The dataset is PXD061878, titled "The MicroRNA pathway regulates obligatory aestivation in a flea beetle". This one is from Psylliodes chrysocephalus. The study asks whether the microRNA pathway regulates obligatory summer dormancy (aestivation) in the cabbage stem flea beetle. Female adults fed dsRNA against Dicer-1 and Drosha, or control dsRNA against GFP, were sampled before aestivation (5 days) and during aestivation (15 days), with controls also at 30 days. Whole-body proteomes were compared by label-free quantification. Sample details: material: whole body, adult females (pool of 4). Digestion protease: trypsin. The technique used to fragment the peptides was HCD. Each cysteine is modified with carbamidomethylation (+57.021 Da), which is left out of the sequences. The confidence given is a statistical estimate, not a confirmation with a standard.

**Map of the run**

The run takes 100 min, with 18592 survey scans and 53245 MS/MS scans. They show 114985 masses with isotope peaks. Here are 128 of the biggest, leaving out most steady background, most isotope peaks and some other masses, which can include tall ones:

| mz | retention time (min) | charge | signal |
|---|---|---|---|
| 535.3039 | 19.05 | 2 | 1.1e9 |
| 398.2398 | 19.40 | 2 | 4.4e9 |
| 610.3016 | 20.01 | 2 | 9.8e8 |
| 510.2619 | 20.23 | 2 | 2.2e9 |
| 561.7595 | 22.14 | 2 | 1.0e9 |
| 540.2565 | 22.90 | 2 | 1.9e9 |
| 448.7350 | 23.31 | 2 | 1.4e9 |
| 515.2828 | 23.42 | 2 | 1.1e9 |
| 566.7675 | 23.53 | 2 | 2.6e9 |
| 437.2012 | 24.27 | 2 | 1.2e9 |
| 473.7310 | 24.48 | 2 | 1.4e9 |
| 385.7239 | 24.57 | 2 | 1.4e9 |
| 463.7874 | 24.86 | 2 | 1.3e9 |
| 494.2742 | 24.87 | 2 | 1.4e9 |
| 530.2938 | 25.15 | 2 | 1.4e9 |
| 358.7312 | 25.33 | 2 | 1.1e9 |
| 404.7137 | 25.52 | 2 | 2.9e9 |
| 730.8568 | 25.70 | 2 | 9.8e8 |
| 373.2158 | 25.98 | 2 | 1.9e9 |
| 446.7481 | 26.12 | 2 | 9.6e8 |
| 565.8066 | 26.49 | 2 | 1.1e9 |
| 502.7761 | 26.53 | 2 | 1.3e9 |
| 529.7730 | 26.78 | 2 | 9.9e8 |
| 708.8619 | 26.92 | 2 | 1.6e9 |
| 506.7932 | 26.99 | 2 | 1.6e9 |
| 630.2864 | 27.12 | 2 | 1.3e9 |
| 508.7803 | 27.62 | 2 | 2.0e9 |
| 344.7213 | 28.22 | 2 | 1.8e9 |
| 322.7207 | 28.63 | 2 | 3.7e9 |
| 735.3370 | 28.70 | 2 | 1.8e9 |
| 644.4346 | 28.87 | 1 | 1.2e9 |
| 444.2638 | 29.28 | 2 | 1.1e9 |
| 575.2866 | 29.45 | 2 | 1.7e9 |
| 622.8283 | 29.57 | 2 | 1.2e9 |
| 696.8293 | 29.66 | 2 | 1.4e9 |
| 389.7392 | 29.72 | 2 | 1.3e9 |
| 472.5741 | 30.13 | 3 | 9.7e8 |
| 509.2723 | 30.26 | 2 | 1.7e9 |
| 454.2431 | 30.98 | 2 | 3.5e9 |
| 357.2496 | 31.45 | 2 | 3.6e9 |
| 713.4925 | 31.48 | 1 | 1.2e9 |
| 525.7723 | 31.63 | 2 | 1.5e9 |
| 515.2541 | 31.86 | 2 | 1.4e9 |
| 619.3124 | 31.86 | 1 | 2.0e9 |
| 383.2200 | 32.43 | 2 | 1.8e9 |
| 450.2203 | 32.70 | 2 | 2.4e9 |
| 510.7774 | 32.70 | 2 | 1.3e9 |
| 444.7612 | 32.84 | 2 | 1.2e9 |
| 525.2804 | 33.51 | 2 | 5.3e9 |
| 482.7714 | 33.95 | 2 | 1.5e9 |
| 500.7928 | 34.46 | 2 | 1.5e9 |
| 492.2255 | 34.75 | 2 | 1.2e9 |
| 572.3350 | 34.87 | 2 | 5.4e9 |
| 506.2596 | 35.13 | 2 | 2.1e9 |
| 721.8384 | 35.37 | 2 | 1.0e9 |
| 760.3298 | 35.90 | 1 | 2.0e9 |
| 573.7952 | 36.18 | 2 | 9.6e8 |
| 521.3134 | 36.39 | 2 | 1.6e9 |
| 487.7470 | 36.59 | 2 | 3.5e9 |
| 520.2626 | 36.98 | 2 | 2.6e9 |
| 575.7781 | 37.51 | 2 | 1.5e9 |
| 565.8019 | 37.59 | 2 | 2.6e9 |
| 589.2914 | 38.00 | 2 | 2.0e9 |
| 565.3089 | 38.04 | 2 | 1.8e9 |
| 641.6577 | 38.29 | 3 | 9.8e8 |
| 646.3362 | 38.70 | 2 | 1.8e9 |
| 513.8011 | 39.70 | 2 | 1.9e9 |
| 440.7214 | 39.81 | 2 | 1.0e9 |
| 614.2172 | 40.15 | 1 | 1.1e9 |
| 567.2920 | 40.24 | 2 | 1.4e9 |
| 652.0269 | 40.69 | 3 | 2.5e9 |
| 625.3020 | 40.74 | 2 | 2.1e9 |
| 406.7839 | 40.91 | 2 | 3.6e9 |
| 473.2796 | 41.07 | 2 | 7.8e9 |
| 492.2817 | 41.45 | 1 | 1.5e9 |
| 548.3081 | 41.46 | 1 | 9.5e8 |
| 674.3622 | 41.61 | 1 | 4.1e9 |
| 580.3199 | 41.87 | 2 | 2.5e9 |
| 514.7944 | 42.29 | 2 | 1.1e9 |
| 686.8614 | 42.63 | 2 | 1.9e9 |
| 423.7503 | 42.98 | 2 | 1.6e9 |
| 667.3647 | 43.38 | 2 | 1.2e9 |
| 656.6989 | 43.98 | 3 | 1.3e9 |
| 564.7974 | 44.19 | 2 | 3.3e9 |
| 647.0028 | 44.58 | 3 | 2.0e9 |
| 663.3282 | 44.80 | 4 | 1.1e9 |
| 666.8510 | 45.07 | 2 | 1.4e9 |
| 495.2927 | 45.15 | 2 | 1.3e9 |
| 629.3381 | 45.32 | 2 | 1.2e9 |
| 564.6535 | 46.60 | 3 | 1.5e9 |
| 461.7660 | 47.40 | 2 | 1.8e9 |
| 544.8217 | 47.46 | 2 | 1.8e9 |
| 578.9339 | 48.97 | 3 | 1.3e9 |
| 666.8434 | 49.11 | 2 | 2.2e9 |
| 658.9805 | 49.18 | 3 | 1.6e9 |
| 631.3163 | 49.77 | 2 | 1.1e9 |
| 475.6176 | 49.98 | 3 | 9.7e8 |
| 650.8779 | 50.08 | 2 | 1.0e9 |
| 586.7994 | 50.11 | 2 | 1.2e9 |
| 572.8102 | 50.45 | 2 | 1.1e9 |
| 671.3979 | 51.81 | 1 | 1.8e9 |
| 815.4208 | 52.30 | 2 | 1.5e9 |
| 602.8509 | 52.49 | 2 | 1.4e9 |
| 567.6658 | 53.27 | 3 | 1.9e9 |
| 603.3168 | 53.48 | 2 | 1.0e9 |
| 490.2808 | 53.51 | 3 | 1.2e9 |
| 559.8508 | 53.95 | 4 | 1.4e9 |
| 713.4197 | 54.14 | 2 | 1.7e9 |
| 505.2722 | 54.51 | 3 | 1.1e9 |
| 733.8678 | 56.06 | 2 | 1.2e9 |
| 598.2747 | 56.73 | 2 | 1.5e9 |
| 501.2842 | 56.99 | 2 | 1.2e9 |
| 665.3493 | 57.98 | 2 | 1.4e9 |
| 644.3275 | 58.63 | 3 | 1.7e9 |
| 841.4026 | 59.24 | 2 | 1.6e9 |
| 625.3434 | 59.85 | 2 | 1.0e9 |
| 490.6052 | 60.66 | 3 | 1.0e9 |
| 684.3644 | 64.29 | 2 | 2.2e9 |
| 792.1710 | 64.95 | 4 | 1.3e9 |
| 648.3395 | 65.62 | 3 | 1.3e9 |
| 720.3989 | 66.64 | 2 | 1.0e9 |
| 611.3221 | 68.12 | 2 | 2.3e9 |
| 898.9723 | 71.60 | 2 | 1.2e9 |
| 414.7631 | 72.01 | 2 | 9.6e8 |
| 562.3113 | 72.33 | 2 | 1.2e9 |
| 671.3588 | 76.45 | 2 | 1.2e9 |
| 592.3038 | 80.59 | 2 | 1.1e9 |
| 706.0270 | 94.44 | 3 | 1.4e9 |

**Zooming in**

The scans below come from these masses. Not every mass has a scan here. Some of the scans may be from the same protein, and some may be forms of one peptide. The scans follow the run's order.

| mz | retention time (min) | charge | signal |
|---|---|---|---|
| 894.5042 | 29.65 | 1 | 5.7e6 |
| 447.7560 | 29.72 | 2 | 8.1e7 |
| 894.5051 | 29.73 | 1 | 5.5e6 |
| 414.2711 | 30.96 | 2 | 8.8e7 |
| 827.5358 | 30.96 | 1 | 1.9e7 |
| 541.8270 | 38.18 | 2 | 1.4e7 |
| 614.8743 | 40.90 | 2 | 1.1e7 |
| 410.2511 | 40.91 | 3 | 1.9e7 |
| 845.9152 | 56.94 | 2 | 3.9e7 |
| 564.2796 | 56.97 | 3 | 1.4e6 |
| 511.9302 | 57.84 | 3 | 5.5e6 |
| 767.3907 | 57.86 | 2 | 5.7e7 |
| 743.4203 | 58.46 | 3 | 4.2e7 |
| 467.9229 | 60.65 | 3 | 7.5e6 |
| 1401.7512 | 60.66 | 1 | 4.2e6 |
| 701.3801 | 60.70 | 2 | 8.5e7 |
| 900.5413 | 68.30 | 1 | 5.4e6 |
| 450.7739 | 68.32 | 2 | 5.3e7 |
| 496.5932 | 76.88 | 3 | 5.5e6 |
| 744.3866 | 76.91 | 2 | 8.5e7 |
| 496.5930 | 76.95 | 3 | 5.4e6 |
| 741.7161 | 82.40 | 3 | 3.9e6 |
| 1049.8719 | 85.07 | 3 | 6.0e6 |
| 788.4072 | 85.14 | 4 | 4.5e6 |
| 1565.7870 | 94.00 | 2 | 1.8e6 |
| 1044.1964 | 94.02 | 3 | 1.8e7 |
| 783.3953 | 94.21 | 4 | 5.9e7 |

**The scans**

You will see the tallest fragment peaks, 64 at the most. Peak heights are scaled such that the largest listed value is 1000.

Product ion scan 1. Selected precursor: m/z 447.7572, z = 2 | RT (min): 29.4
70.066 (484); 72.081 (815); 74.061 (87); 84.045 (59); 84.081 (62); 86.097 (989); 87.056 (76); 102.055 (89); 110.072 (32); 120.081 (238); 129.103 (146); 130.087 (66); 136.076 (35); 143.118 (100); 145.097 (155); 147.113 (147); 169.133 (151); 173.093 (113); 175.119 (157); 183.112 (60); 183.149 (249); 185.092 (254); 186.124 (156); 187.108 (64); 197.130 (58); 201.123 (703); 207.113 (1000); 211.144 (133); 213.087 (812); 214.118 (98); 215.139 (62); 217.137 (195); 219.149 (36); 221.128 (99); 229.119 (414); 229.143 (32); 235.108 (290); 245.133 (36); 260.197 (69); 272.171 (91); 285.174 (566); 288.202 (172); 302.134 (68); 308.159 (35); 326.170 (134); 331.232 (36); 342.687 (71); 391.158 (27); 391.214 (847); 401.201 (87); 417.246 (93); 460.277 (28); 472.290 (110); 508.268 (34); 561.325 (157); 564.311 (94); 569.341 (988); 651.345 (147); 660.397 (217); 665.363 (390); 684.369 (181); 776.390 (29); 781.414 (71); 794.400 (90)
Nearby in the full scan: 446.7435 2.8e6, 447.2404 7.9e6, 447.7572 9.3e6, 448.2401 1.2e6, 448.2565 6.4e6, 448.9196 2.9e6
Possible peptides:
1) LPDPSLPR (99%)
From: Alpha-1,4 glucan phosphorylase (PSYICH_LOCUS817, A0A9P0CIF6)
Peak labels: 175.12 (y1), 272.17 (y2), 472.29 (y4), 569.34 (y5), 285.17 (y5++), 684.37 (y6), 342.69 (y6++), 781.41 (y7), 391.21 (y7++), 211.14 (b2), 326.17 (b3), 308.16 (b3-H2O), 183.15 (a2), 70.07 (immonium P), 86.10 (immonium L/I)

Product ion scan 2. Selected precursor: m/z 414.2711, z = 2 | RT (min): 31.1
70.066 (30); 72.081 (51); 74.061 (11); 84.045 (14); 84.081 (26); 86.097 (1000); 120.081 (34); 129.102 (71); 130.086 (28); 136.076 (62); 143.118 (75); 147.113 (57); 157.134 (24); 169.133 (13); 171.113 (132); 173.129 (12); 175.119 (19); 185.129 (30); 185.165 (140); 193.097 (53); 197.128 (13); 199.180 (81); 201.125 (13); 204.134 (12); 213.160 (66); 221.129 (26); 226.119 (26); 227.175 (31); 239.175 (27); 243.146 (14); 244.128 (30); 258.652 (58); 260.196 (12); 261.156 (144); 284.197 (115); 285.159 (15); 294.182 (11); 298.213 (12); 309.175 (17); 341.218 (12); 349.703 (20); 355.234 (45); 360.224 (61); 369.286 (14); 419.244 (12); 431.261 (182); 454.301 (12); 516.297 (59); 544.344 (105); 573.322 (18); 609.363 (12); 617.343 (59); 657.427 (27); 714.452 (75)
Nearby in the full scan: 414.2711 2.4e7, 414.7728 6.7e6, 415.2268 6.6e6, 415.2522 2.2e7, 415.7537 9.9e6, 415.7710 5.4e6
Possible peptides:
1) LGLIAVNK (99%)
From: ATP-citrate synthase (PSYICH_LOCUS3022, A0A9P0CK62)
Peak labels: 147.11 (y1), 261.16 (y2), 360.22 (y3), 431.26 (y4), 544.34 (y5), 657.43 (y6), 714.45 (y7), 171.11 (b2), 284.20 (b3), 129.10 (y1-H2O), 130.09 (y1-NH3), 243.15 (y2-H2O), 244.13 (y2-NH3), 143.12 (a2), 157.13 (int. IA-CO), 185.13 (int. IA), 199.18 (int. LI-CO), 227.18 (int. LI), 298.21 (int. LIA), 355.23 (int. GLIA), 72.08 (immonium V), 84.08 (immonium K-NH3), 86.10 (immonium L/I)

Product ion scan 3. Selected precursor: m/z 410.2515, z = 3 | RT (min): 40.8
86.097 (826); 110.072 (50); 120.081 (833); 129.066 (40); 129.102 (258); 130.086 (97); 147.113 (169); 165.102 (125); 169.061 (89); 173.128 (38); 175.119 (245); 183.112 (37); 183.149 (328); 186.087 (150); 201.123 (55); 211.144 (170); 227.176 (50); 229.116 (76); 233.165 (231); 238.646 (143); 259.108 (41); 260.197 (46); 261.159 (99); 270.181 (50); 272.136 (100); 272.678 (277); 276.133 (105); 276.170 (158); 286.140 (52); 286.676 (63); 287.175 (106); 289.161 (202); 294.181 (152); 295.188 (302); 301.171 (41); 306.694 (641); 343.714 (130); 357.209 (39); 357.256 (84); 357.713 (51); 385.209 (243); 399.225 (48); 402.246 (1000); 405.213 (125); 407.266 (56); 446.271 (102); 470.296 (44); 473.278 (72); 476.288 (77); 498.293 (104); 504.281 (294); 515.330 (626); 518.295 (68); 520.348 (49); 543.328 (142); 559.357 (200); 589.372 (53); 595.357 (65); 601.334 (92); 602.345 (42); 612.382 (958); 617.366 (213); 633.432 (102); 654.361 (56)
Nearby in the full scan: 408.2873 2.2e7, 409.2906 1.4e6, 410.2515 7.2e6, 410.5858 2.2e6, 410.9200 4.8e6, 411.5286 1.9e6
Possible peptides:
1) FKEVLPLLNR (99%)
From: 10 kDa heat shock protein, mitochondrial (PSYICH_LOCUS2647, A0A9P0CJL6)
Peak labels: 175.12 (y1), 289.16 (y2), 402.25 (y3), 515.33 (y4), 612.38 (y5), 306.69 (y5++), 276.17 (b2), 405.21 (b3), 504.28 (b4), 617.37 (b5), 357.71 (b6++), 272.14 (y2-NH3), 595.36 (y5-NH3), 476.29 (a4), 589.37 (a5), 183.15 (int. LP-CO), 201.12 (int. EV-CO), 211.14 (int. LP), 227.18 (int. LL), 229.12 (int. EV), 470.30 (int. KEVL), 86.10 (immonium L/I), 120.08 (immonium F)

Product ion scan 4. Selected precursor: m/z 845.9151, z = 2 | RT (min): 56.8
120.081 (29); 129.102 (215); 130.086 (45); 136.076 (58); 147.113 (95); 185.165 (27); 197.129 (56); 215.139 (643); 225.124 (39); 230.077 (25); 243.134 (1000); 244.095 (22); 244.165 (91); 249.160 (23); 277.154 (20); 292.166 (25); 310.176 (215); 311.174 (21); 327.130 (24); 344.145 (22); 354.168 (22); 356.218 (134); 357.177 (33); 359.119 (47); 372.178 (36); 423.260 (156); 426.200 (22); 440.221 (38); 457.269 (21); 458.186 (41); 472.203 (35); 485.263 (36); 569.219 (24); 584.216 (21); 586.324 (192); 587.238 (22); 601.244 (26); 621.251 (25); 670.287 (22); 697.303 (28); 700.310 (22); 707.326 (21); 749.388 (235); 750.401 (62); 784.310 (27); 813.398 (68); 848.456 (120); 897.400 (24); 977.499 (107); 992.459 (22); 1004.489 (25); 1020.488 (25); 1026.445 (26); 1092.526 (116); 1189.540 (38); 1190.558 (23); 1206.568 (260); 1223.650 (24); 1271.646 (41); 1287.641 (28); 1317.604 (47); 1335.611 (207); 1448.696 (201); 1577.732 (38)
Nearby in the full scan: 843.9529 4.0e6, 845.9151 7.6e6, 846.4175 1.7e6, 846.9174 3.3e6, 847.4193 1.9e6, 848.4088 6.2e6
Possible peptides:
1) IELENDEVYYLYK (99%)
From: 10 kDa heat shock protein, mitochondrial (PSYICH_LOCUS2647, A0A9P0CJL6)
Peak labels: 147.11 (y1), 310.18 (y2), 423.26 (y3), 586.32 (y4), 749.39 (y5), 848.46 (y6), 977.50 (y7), 1092.53 (y8), 1206.57 (y9), 1335.61 (y10), 1448.70 (y11), 1577.73 (y12), 243.13 (b2), 356.22 (b3), 485.26 (b4), 129.10 (y1-H2O), 130.09 (y1-NH3), 292.17 (y2-H2O), 1189.54 (y9-NH3), 1317.60 (y10-H2O), 225.12 (b2-H2O), 697.30 (b6-NH3), 215.14 (a2), 457.27 (a4), 230.08 (int. ND), 244.10 (int. EN), 249.16 (int. YL-CO), 277.15 (int. YL), 344.15 (int. DEV), 354.17 (int. ELE-H2O), 357.18 (int. LEN), 359.12 (int. END), 372.18 (int. ELE), 426.20 (int. VYY), 440.22 (int. YYL), 458.19 (int. NDEV), 472.20 (int. LEND), 136.08 (immonium Y)

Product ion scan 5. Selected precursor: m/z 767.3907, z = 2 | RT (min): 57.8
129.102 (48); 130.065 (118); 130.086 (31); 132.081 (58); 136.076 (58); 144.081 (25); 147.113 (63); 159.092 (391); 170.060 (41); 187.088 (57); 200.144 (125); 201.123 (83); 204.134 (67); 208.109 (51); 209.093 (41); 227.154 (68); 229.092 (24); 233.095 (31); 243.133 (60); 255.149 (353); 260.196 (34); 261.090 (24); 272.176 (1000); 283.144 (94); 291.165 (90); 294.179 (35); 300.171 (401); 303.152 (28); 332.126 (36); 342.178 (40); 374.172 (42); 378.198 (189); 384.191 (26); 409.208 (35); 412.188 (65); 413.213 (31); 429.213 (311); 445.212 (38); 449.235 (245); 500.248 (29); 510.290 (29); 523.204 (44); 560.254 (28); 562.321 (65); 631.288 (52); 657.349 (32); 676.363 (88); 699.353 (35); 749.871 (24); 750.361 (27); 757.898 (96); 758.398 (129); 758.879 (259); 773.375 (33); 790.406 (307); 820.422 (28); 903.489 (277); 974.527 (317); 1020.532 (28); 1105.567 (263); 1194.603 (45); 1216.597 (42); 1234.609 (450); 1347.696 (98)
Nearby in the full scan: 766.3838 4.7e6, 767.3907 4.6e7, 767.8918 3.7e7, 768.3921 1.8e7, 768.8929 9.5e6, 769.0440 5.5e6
Possible peptides:
1) WLEMAINNIASSGK (99%)
From: Alpha-1,4 glucan phosphorylase (PSYICH_LOCUS817, A0A9P0CIF6)
Peak labels: 147.11 (y1), 204.13 (y2), 291.17 (y3), 378.20 (y4), 449.24 (y5), 562.32 (y6), 676.36 (y7), 790.41 (y8), 903.49 (y9), 974.53 (y10), 1105.57 (y11), 1234.61 (y12), 1347.70 (y13), 300.17 (b2), 429.21 (b3), 560.25 (b4), 631.29 (b5), 129.10 (y1-H2O), 130.09 (y1-NH3), 773.38 (y8-NH3), 1216.60 (y12-H2O), 272.18 (a2), 758.88 (precursor-NH3++), 229.09 (int. NN), 233.10 (int. EM-CO), 243.13 (int. LE), 261.09 (int. EM), 332.13 (int. EMA), 342.18 (int. INN), 374.17 (int. LEM), 413.21 (int. AINN), 445.21 (int. LEMA), 159.09 (immonium W)

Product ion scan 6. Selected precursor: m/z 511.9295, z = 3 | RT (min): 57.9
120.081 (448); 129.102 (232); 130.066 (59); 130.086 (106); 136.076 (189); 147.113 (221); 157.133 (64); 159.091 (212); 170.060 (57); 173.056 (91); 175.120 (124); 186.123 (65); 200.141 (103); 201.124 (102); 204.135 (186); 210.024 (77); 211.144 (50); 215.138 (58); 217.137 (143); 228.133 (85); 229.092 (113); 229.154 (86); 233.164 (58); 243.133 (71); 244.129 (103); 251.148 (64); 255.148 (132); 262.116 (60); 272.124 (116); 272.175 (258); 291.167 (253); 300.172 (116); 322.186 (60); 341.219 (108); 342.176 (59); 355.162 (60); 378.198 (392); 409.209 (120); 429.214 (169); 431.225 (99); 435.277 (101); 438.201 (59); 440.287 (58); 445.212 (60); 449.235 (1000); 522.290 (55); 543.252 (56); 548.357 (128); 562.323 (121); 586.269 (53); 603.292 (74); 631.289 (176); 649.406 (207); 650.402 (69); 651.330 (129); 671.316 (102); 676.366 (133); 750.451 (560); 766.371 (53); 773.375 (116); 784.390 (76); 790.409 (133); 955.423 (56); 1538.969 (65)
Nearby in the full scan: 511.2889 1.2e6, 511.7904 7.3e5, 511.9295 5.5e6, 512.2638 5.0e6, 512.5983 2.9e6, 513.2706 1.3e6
Same neutral mass as scan 5, at another charge and at about the same time. Shared peaks include that scan's y1, y2, y3, y4, y5, y6, y7 and y8.
Possible peptides:
1) WLEMAINNIASSGK (99%)
From: Alpha-1,4 glucan phosphorylase (PSYICH_LOCUS817, A0A9P0CIF6)
Peak labels: 147.11 (y1), 204.14 (y2), 291.17 (y3), 378.20 (y4), 449.24 (y5), 562.32 (y6), 676.37 (y7), 790.41 (y8), 300.17 (b2), 429.21 (b3), 631.29 (b5), 129.10 (y1-H2O), 130.09 (y1-NH3), 186.12 (y2-H2O), 431.23 (y5-H2O), 773.38 (y8-NH3), 955.42 (b8-NH3), 272.18 (a2), 200.14 (int. IN-CO), 215.14 (int. LE-CO), 228.13 (int. IN), 229.09 (int. NN), 243.13 (int. LE), 342.18 (int. INN), 445.21 (int. LEMA), 159.09 (immonium W)

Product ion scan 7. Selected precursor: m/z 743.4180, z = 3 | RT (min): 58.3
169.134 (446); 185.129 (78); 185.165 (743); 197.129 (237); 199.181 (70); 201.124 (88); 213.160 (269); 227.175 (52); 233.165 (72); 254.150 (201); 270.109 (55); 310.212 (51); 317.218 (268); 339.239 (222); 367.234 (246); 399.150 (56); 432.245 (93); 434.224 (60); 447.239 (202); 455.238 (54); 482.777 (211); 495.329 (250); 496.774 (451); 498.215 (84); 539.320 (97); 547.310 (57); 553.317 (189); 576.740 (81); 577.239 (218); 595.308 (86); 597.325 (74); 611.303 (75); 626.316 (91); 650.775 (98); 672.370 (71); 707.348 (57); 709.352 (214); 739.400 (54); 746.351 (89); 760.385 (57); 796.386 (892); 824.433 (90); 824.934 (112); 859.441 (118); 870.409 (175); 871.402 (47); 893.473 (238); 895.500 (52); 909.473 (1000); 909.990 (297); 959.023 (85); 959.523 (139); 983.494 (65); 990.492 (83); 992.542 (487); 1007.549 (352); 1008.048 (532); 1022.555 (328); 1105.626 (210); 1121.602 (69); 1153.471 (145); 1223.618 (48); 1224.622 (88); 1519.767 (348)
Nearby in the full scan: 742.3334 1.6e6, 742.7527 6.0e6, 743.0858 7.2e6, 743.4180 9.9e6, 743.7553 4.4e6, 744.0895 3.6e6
Possible peptides:
1) VIPVGLKPGDEVILSNYDGIK isolated at M+2 (99%)
From: 10 kDa heat shock protein, mitochondrial (PSYICH_LOCUS2647, A0A9P0CJL6)
Peak labels: 317.22 (y3), 432.25 (y4), 595.31 (y5), 709.35 (y6), 796.39 (y7), 909.47 (y8), 455.24 (y8++), 1022.56 (y9), 1519.77 (y14), 760.39 (y14++), 824.43 (y15++), 959.02 (y18++), 1007.55 (y19++), 213.16 (b2), 310.21 (b3), 1105.63 (b11), 553.32 (b11++), 185.17 (a2), 169.13 (int. PV-CO), 197.13 (int. PV), 199.18 (int. IL-CO), 201.12 (int. LS), 227.18 (int. IL), 254.15 (int. PVG), 270.11 (int. PGD), 339.24 (int. LKP), 367.23 (int. IPVG), 399.15 (int. PGDE), 495.33 (int. PVGLK), 611.30 (int. PGDEVI), 824.93 (y15++ 13C), 959.52 (y18++ 13C), 1008.05 (y19++ 13C)

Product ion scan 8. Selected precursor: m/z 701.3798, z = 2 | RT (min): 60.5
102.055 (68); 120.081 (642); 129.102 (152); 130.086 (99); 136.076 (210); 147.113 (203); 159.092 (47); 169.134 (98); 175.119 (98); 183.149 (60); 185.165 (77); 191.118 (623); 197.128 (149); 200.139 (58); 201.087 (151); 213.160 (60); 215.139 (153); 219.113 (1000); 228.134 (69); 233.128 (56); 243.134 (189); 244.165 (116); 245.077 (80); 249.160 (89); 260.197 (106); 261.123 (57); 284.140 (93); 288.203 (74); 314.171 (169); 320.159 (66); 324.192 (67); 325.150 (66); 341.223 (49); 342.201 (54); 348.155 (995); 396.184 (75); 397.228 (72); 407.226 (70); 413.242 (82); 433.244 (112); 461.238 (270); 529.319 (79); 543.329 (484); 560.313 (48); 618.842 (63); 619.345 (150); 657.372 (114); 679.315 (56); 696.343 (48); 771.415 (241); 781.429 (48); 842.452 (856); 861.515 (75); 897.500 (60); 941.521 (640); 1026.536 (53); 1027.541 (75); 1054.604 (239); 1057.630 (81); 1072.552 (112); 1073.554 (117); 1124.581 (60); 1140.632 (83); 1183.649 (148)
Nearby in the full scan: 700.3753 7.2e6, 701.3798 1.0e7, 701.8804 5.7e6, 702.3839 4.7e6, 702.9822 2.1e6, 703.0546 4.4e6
Possible peptides:
1) FAELVANNPWLK (99%)
From: ATP-citrate synthase (PSYICH_LOCUS3022, A0A9P0CK62)
Peak labels: 147.11 (y1), 260.20 (y2), 543.33 (y4), 657.37 (y5), 771.42 (y6), 842.45 (y7), 941.52 (y8), 1054.60 (y9), 1183.65 (y10), 219.11 (b2), 348.16 (b3), 461.24 (b4), 560.31 (b5), 129.10 (y1-H2O), 130.09 (y1-NH3), 618.84 (y11-H2O++), 191.12 (a2), 320.16 (a3), 433.24 (a4), 185.17 (int. LV-CO), 201.09 (int. AE), 213.16 (int. LV), 215.14 (int. EL-CO), 243.13 (int. EL), 284.14 (int. PW), 314.17 (int. AEL), 324.19 (int. ELV-H2O), 342.20 (int. ELV), 413.24 (int. AELV), 102.06 (immonium E), 120.08 (immonium F), 159.09 (immonium W)

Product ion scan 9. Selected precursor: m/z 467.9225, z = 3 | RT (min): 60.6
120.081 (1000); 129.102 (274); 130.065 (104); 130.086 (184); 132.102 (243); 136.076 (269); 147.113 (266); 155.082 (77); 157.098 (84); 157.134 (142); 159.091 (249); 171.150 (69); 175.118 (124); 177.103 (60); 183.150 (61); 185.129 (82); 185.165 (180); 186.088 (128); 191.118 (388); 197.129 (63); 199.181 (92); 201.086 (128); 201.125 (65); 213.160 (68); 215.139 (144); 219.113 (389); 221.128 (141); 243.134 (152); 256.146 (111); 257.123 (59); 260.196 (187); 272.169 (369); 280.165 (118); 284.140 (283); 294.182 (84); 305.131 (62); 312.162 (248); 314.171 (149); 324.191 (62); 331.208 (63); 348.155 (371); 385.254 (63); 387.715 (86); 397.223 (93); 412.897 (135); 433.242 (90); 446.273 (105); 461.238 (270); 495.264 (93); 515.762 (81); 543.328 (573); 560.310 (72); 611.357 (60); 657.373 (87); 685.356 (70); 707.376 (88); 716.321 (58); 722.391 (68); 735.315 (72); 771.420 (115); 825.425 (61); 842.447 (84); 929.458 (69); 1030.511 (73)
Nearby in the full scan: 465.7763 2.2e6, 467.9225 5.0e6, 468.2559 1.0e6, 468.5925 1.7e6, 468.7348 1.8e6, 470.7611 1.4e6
Same neutral mass as scan 8, at another charge and at about the same time. Recurring here: scan 8's b4, b5, y1, y2, y4, y5, y6 and y7.
Possible peptides:
1) FAELVANNPWLK (99%)
From: ATP-citrate synthase (PSYICH_LOCUS3022, A0A9P0CK62)
Peak labels: 147.11 (y1), 260.20 (y2), 446.27 (y3), 543.33 (y4), 272.17 (y4++), 657.37 (y5), 771.42 (y6), 842.45 (y7), 219.11 (b2), 348.16 (b3), 461.24 (b4), 560.31 (b5), 129.10 (y1-H2O), 130.09 (y1-NH3), 825.43 (y7-NH3), 191.12 (a2), 433.24 (a4), 185.17 (int. LV-CO), 186.09 (int. AN), 201.09 (int. AE), 213.16 (int. LV), 215.14 (int. EL-CO), 243.13 (int. EL), 256.15 (int. PW-CO), 284.14 (int. PW), 314.17 (int. AEL), 397.22 (int. PWL), 120.08 (immonium F), 159.09 (immonium W)

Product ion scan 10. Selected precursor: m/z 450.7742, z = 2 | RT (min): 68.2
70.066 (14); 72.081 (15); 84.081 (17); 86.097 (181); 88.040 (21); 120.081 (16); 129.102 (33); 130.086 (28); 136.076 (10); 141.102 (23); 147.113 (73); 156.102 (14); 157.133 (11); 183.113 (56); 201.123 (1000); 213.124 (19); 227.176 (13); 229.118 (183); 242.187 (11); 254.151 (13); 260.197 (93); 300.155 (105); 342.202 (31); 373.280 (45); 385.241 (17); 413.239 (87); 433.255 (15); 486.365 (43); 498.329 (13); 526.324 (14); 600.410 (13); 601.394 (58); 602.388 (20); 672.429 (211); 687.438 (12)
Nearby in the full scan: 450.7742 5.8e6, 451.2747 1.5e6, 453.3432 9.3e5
Possible peptides:
1) DLADILLK (99%)
From: Alpha-1,4 glucan phosphorylase (PSYICH_LOCUS817, A0A9P0CIF6)
Peak labels: 147.11 (y1), 260.20 (y2), 373.28 (y3), 486.37 (y4), 601.39 (y5), 672.43 (y6), 229.12 (b2), 300.16 (b3), 129.10 (y1-H2O), 130.09 (y1-NH3), 242.19 (y2-H2O), 88.04 (a1), 201.12 (a2), 227.18 (int. IL), 342.20 (int. DIL), 413.24 (int. LADI), 84.08 (immonium K-NH3), 86.10 (immonium L/I)

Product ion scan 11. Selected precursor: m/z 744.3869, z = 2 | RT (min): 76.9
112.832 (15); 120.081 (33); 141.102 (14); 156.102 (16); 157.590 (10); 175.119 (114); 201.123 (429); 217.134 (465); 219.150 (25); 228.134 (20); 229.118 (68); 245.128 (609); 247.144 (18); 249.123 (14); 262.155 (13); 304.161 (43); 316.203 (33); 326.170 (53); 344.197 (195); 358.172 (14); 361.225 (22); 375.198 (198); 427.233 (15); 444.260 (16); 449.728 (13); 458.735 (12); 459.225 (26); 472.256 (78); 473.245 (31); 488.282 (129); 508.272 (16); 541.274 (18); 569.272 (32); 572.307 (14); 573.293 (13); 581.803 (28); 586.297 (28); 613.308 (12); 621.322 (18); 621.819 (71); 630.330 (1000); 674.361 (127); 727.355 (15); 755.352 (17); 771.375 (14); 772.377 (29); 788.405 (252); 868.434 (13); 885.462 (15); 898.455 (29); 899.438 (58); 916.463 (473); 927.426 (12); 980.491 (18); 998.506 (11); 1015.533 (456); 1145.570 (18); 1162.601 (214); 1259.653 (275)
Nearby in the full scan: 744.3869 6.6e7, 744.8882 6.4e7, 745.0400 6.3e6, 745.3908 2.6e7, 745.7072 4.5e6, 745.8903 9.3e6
Possible peptides:
1) DIPFVQNWIAER (99%)
From: ATP-citrate synthase (PSYICH_LOCUS3022, A0A9P0CK62)
Peak labels: 175.12 (y1), 304.16 (y2), 375.20 (y3), 488.28 (y4), 674.36 (y5), 788.41 (y6), 916.46 (y7), 458.74 (y7++), 1015.53 (y8), 508.27 (y8++), 1162.60 (y9), 581.80 (y9++), 1259.65 (y10), 630.33 (y10++), 229.12 (b2), 326.17 (b3), 572.31 (b5), 358.17 (y3-NH3), 771.38 (y6-NH3), 898.46 (y7-H2O), 899.44 (y7-NH3), 449.73 (y7-H2O++), 998.51 (y8-NH3), 1145.57 (y9-NH3), 573.29 (y9-NH3++), 621.32 (y10-H2O++), 621.82 (y10-NH3++), 201.12 (a2), 217.13 (int. PF-CO), 219.15 (int. FV-CO), 228.13 (int. VQ), 245.13 (int. PF), 247.14 (int. FV), 344.20 (int. PFV), 472.26 (int. PFVQ), 586.30 (int. PFVQN), 772.38 (int. PFVQNW), 120.08 (immonium F)

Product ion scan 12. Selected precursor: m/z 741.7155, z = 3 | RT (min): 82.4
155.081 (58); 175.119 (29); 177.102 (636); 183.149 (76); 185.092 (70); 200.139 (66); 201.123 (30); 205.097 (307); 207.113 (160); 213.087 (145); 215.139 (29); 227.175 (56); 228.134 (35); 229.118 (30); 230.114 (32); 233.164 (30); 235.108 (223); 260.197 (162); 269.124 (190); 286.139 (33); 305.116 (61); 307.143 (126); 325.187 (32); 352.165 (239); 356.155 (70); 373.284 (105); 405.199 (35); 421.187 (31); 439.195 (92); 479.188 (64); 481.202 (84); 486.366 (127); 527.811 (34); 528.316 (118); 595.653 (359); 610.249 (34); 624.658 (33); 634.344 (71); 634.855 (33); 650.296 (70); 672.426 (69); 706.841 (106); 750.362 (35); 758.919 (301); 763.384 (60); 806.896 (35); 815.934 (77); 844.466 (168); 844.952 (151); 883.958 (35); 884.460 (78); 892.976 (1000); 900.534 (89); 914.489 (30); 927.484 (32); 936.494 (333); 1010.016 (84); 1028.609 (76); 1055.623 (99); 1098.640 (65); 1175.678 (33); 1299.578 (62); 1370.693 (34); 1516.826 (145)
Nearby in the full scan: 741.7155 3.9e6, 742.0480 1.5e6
Against scan 10, the neutral mass is about 1322.59 Da heavier. Shared peaks include that scan's y2, y3, y4 and y6.
Possible peptides:
1) GFFSPGNPDEFKDLADILLK (99%)
From: Alpha-1,4 glucan phosphorylase (PSYICH_LOCUS817, A0A9P0CIF6)
Peak labels: 260.20 (y2), 373.28 (y3), 486.37 (y4), 672.43 (y6), 900.53 (y8), 1516.83 (y13), 758.92 (y13++), 815.93 (y14++), 892.98 (y16++), 936.49 (y17++), 1010.02 (y18++), 205.10 (b2), 352.17 (b3), 439.20 (b4), 883.96 (y16-H2O++), 884.46 (y16-NH3++), 927.48 (y17-H2O++), 421.19 (b4-H2O), 177.10 (a2), 155.08 (int. PG), 185.09 (int. SP), 201.12 (int. DL-CO), 207.11 (int. FS-CO), 213.09 (int. PD), 227.18 (int. IL), 229.12 (int. DL), 235.11 (int. FS), 269.12 (int. PGN), 356.16 (int. SPGN), 481.20 (int. PGNPD), 610.25 (int. PGNPDE)

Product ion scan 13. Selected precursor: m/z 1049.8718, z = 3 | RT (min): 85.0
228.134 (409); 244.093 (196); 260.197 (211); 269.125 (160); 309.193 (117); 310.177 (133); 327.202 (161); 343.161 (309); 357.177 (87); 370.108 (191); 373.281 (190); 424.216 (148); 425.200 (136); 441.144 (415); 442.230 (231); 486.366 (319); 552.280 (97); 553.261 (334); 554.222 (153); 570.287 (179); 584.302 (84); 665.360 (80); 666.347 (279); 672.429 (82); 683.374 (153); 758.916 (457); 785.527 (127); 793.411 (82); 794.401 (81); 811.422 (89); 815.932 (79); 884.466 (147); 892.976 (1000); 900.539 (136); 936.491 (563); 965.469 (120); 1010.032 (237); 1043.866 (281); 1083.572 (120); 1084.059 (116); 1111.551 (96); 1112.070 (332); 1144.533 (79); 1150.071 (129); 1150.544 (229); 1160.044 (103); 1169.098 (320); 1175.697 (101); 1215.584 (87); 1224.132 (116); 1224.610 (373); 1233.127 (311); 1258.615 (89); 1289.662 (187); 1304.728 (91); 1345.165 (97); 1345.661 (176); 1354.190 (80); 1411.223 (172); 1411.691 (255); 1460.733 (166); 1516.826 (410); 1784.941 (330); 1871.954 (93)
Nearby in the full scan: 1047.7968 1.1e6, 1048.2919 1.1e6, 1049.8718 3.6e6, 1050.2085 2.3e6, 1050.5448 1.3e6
Against scan 12, this peptide measures about 924.47 Da heavier. The peaks in common include scan 12's y6, y8, y13, y13++, y14++, y16++, y17++ and y18++.
Possible peptides:
1) QVVDQIQNGFFSPGNPDEFKDLADILLK (99%)
From: Alpha-1,4 glucan phosphorylase (PSYICH_LOCUS817, A0A9P0CIF6)
Peak labels: 260.20 (y2), 373.28 (y3), 486.37 (y4), 672.43 (y6), 900.54 (y8), 1175.70 (y10), 1516.83 (y13), 758.92 (y13++), 815.93 (y14++), 1784.94 (y16), 892.98 (y16++), 936.49 (y17++), 1010.03 (y18++), 1112.07 (y20++), 1169.10 (y21++), 1233.13 (y22++), 1289.66 (y23++), 228.13 (b2), 327.20 (b3), 442.23 (b4), 570.29 (b5), 683.37 (b6), 811.42 (b7), 1460.73 (b13), 884.47 (y16-NH3++), 1224.61 (y22-NH3++), 1345.17 (y24-NH3++), 309.19 (b3-H2O), 310.18 (b3-NH3), 424.22 (b4-H2O), 425.20 (b4-NH3), 552.28 (b5-H2O), 553.26 (b5-NH3), 665.36 (b6-H2O), 666.35 (b6-NH3), 793.41 (b7-H2O), 794.40 (b7-NH3), 965.47 (b9-NH3), 1111.55 (b10-H2O), 1258.62 (b11-H2O), 1345.66 (b12-H2O), 1043.87 (precursor-H2O+++), 244.09 (int. DQ), 269.13 (int. PGN), 343.16 (int. VDQ), 357.18 (int. DQI)

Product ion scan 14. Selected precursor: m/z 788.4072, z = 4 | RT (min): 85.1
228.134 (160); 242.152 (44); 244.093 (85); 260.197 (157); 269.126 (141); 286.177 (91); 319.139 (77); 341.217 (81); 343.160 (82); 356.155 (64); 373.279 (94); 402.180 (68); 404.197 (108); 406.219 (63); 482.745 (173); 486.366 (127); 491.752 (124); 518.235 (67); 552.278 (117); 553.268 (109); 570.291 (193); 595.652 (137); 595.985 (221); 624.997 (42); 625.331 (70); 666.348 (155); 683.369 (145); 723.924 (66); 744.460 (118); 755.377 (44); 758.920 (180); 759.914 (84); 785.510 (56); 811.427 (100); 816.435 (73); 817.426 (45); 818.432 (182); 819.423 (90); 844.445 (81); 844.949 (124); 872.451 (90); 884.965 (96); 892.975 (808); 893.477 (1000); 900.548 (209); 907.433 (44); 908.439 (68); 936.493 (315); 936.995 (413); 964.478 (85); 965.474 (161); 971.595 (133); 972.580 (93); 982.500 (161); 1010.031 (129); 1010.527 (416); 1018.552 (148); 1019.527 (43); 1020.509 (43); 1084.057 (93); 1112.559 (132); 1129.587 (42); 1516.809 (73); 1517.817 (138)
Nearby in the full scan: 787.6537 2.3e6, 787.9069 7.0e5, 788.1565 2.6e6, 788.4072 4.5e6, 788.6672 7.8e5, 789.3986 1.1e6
Possible peptides:
1) QVVDQIQNGFFSPGNPDEFKDLADILLK isolated at M+3 (75%)
2) QVVDQIQNGFFSPGN[+0.9840]PDEFKDLADILLK isolated at M+2 (20%)
From: Alpha-1,4 glucan phosphorylase (PSYICH_LOCUS817, A0A9P0CIF6)
Peak labels (first sequence): 260.20 (y2), 373.28 (y3), 486.37 (y4), 785.51 (y7), 900.55 (y8), 1516.81 (y13), 758.92 (y13++), 844.45 (y15++), 892.98 (y16++), 595.65 (y16+++), 936.49 (y17++), 1010.03 (y18++), 228.13 (b2), 570.29 (b5), 683.37 (b6), 811.43 (b7), 982.50 (b9), 552.28 (b5-H2O), 553.27 (b5-NH3), 666.35 (b6-NH3), 908.44 (b8-NH3), 964.48 (b9-H2O), 965.47 (b9-NH3), 1112.56 (b10-NH3), 242.15 (int. QI), 244.09 (int. DQ), 269.13 (int. PGN), 319.14 (int. NGF), 343.16 (int. VDQ), 356.16 (int. SPGN), 595.99 (y16+++ 13C), 844.95 (y15++ 13C), 893.48 (y16++ 13C), 937.00 (y17++ 13C), 1010.53 (y18++ 13C), 1517.82 (y13 13C)

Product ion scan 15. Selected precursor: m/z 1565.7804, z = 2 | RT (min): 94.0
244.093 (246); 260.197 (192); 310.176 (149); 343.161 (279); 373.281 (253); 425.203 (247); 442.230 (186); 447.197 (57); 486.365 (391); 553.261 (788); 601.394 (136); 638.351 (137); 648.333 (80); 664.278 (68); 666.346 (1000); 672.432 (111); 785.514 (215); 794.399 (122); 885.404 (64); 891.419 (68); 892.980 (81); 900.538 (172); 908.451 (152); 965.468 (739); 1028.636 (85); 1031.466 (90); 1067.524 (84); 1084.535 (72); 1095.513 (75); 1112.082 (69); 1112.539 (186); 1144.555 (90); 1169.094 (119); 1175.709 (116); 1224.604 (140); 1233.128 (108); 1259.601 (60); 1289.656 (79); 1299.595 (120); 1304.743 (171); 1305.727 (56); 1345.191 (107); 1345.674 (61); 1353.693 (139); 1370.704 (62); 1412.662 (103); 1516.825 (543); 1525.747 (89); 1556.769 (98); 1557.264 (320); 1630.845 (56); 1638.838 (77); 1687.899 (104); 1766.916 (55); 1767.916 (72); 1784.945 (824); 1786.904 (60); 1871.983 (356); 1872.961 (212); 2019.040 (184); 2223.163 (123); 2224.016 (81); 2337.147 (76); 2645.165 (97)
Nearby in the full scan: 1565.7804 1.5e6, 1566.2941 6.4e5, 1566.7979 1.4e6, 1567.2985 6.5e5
Relative to scan 13, the neutral mass is about 17.05 Da lighter. Shared peaks include scan 13's y10, y13, y16, y16++, y20++, y21++, y22++ and y23++.
Possible peptides:
1) [-17.0265]-QVVDQIQNGFFSPGNPDEFKDLADILLK (90%)
From: Alpha-1,4 glucan phosphorylase (PSYICH_LOCUS817, A0A9P0CIF6)
Peak labels: 260.20 (y2), 373.28 (y3), 486.37 (y4), 601.39 (y5), 672.43 (y6), 785.51 (y7), 900.54 (y8), 1028.64 (y9), 1175.71 (y10), 1304.74 (y11), 1516.83 (y13), 1630.85 (y14), 1687.90 (y15), 1784.95 (y16), 892.98 (y16++), 1871.98 (y17), 2019.04 (y18), 2223.16 (y20), 1112.08 (y20++), 2337.15 (y21), 1169.09 (y21++), 1233.13 (y22++), 1289.66 (y23++), 1353.69 (y24++), 310.18 (b3), 425.20 (b4), 553.26 (b5), 666.35 (b6), 794.40 (b7), 908.45 (b8), 965.47 (b9), 1112.54 (b10), 1259.60 (b11), 1766.92 (y16-H2O), 1767.92 (y16-NH3), 1224.60 (y22-NH3++), 1345.19 (y24-NH3++), 648.33 (b6-H2O), 891.42 (b8-NH3), 1095.51 (b10-NH3), 638.35 (a6), 1556.77 (precursor-H2O++), 1557.26 (precursor-NH3++), 244.09 (int. DQ), 343.16 (int. VDQ), 442.23 (int. VVDQ), 447.20 (int. QNGF)

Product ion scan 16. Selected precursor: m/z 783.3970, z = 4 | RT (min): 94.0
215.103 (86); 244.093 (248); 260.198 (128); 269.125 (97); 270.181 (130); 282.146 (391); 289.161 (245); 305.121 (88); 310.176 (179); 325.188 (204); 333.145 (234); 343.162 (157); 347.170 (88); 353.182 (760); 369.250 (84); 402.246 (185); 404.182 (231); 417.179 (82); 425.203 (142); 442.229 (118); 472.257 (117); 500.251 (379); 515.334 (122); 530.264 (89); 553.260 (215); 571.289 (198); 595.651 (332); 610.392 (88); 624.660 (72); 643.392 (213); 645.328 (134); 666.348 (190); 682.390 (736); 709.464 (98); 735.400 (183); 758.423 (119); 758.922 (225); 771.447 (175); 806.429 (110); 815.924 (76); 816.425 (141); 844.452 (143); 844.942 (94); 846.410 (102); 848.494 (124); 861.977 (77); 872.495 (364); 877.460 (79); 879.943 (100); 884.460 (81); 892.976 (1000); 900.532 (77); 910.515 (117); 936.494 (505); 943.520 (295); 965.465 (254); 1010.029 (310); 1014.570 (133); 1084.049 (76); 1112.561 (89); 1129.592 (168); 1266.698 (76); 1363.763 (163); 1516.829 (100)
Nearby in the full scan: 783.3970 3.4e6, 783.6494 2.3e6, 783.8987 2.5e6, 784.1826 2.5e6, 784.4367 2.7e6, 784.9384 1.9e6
The same neutral mass as scan 15, in a different charge state and at about the same time. Recurring here: that scan's b4, b5, b6, b9, y2, y8, y13 and y16++.
Possible peptides:
1) [-17.0265]-QVVDQIQNGFFSPGNPDEFKDLADILLK (90%)
From: Alpha-1,4 glucan phosphorylase (PSYICH_LOCUS817, A0A9P0CIF6)
Peak labels: 260.20 (y2), 900.53 (y8), 1516.83 (y13), 758.92 (y13++), 815.92 (y14++), 844.45 (y15++), 892.98 (y16++), 595.65 (y16+++), 936.49 (y17++), 624.66 (y17+++), 1010.03 (y18++), 310.18 (b3), 425.20 (b4), 553.26 (b5), 666.35 (b6), 965.47 (b9), 884.46 (y16-NH3++), 269.13 (int. PGN), 343.16 (int. VDQ), 442.23 (int. VVDQ), 816.43 (y14++ 13C)
Likely co-fragmented peptide: VVAVIGAVVDVQFDDELPPILNALEVQNR/4 at m/z 783.93, with 270.18 (b3), 289.16 (y2), 369.25 (b4), 610.39 (b7), 645.33 (y5), 709.46 (b8), 1363.76 (y12)

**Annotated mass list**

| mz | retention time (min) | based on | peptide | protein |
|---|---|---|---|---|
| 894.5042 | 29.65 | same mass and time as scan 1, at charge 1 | LPDPSLPR | Alpha-1,4 glucan phosphorylase (A0A9P0CIF6) |
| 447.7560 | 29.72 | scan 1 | LPDPSLPR | Alpha-1,4 glucan phosphorylase (A0A9P0CIF6) |
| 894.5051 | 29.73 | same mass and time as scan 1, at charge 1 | LPDPSLPR | Alpha-1,4 glucan phosphorylase (A0A9P0CIF6) |
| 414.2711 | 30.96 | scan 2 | LGLIAVNK | ATP-citrate synthase (A0A9P0CK62) |
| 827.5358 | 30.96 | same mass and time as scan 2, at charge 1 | LGLIAVNK | ATP-citrate synthase (A0A9P0CK62) |
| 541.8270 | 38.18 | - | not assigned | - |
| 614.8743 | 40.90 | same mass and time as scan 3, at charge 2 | FKEVLPLLNR | 10 kDa heat shock protein, mitochondrial (A0A9P0CJL6) |
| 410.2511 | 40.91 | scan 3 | FKEVLPLLNR | 10 kDa heat shock protein, mitochondrial (A0A9P0CJL6) |
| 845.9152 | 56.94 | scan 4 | IELENDEVYYLYK | 10 kDa heat shock protein, mitochondrial (A0A9P0CJL6) |
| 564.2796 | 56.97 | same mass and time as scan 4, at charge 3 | IELENDEVYYLYK | 10 kDa heat shock protein, mitochondrial (A0A9P0CJL6) |
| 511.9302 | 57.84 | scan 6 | WLEMAINNIASSGK | Alpha-1,4 glucan phosphorylase (A0A9P0CIF6) |
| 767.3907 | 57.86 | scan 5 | WLEMAINNIASSGK | Alpha-1,4 glucan phosphorylase (A0A9P0CIF6) |
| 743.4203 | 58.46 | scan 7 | VIPVGLKPGDEVILSNYDGIK isolated at M+2 | 10 kDa heat shock protein, mitochondrial (A0A9P0CJL6) |
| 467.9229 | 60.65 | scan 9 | FAELVANNPWLK | ATP-citrate synthase (A0A9P0CK62) |
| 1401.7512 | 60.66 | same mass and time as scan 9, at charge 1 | FAELVANNPWLK | ATP-citrate synthase (A0A9P0CK62) |
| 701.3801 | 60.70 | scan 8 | FAELVANNPWLK | ATP-citrate synthase (A0A9P0CK62) |
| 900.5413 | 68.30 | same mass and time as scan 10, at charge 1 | DLADILLK | Alpha-1,4 glucan phosphorylase (A0A9P0CIF6) |
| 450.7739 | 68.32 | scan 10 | DLADILLK | Alpha-1,4 glucan phosphorylase (A0A9P0CIF6) |
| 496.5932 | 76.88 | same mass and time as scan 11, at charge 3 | DIPFVQNWIAER | ATP-citrate synthase (A0A9P0CK62) |
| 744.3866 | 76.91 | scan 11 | DIPFVQNWIAER | ATP-citrate synthase (A0A9P0CK62) |
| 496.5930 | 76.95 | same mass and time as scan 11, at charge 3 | DIPFVQNWIAER | ATP-citrate synthase (A0A9P0CK62) |
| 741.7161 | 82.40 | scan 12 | GFFSPGNPDEFKDLADILLK | Alpha-1,4 glucan phosphorylase (A0A9P0CIF6) |
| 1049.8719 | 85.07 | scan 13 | QVVDQIQNGFFSPGNPDEFKDLADILLK | Alpha-1,4 glucan phosphorylase (A0A9P0CIF6) |
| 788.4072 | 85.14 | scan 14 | QVVDQIQNGFFSPGNPDEFKDLADILLK isolated at M+3 (uncertain) | Alpha-1,4 glucan phosphorylase (A0A9P0CIF6) |
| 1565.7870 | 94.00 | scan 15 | [-17.0265]-QVVDQIQNGFFSPGNPDEFKDLADILLK | Alpha-1,4 glucan phosphorylase (A0A9P0CIF6) |
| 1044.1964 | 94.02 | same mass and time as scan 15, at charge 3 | [-17.0265]-QVVDQIQNGFFSPGNPDEFKDLADILLK | Alpha-1,4 glucan phosphorylase (A0A9P0CIF6) |
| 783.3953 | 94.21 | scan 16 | [-17.0265]-QVVDQIQNGFFSPGNPDEFKDLADILLK | Alpha-1,4 glucan phosphorylase (A0A9P0CIF6) |

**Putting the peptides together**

- Scans 1, 5, 6, 10, 12, 13, 14, 15 and 16: 5 peptides of Alpha-1,4 glucan phosphorylase (PSYICH_LOCUS817, A0A9P0CIF6). These scans cover residues 741-768, 798-811 and 835-842 of its 847 residues.
- Scans 2, 8, 9 and 11: 3 peptides of ATP-citrate synthase (PSYICH_LOCUS3022, A0A9P0CK62). These scans cover residues 39-50 and 68-87 of its 1101 residues.
- Scans 3, 4 and 7: 3 peptides of 10 kDa heat shock protein, mitochondrial (PSYICH_LOCUS2647, A0A9P0CJL6). These scans cover residues 16-25 and 70-103 of its 114 residues.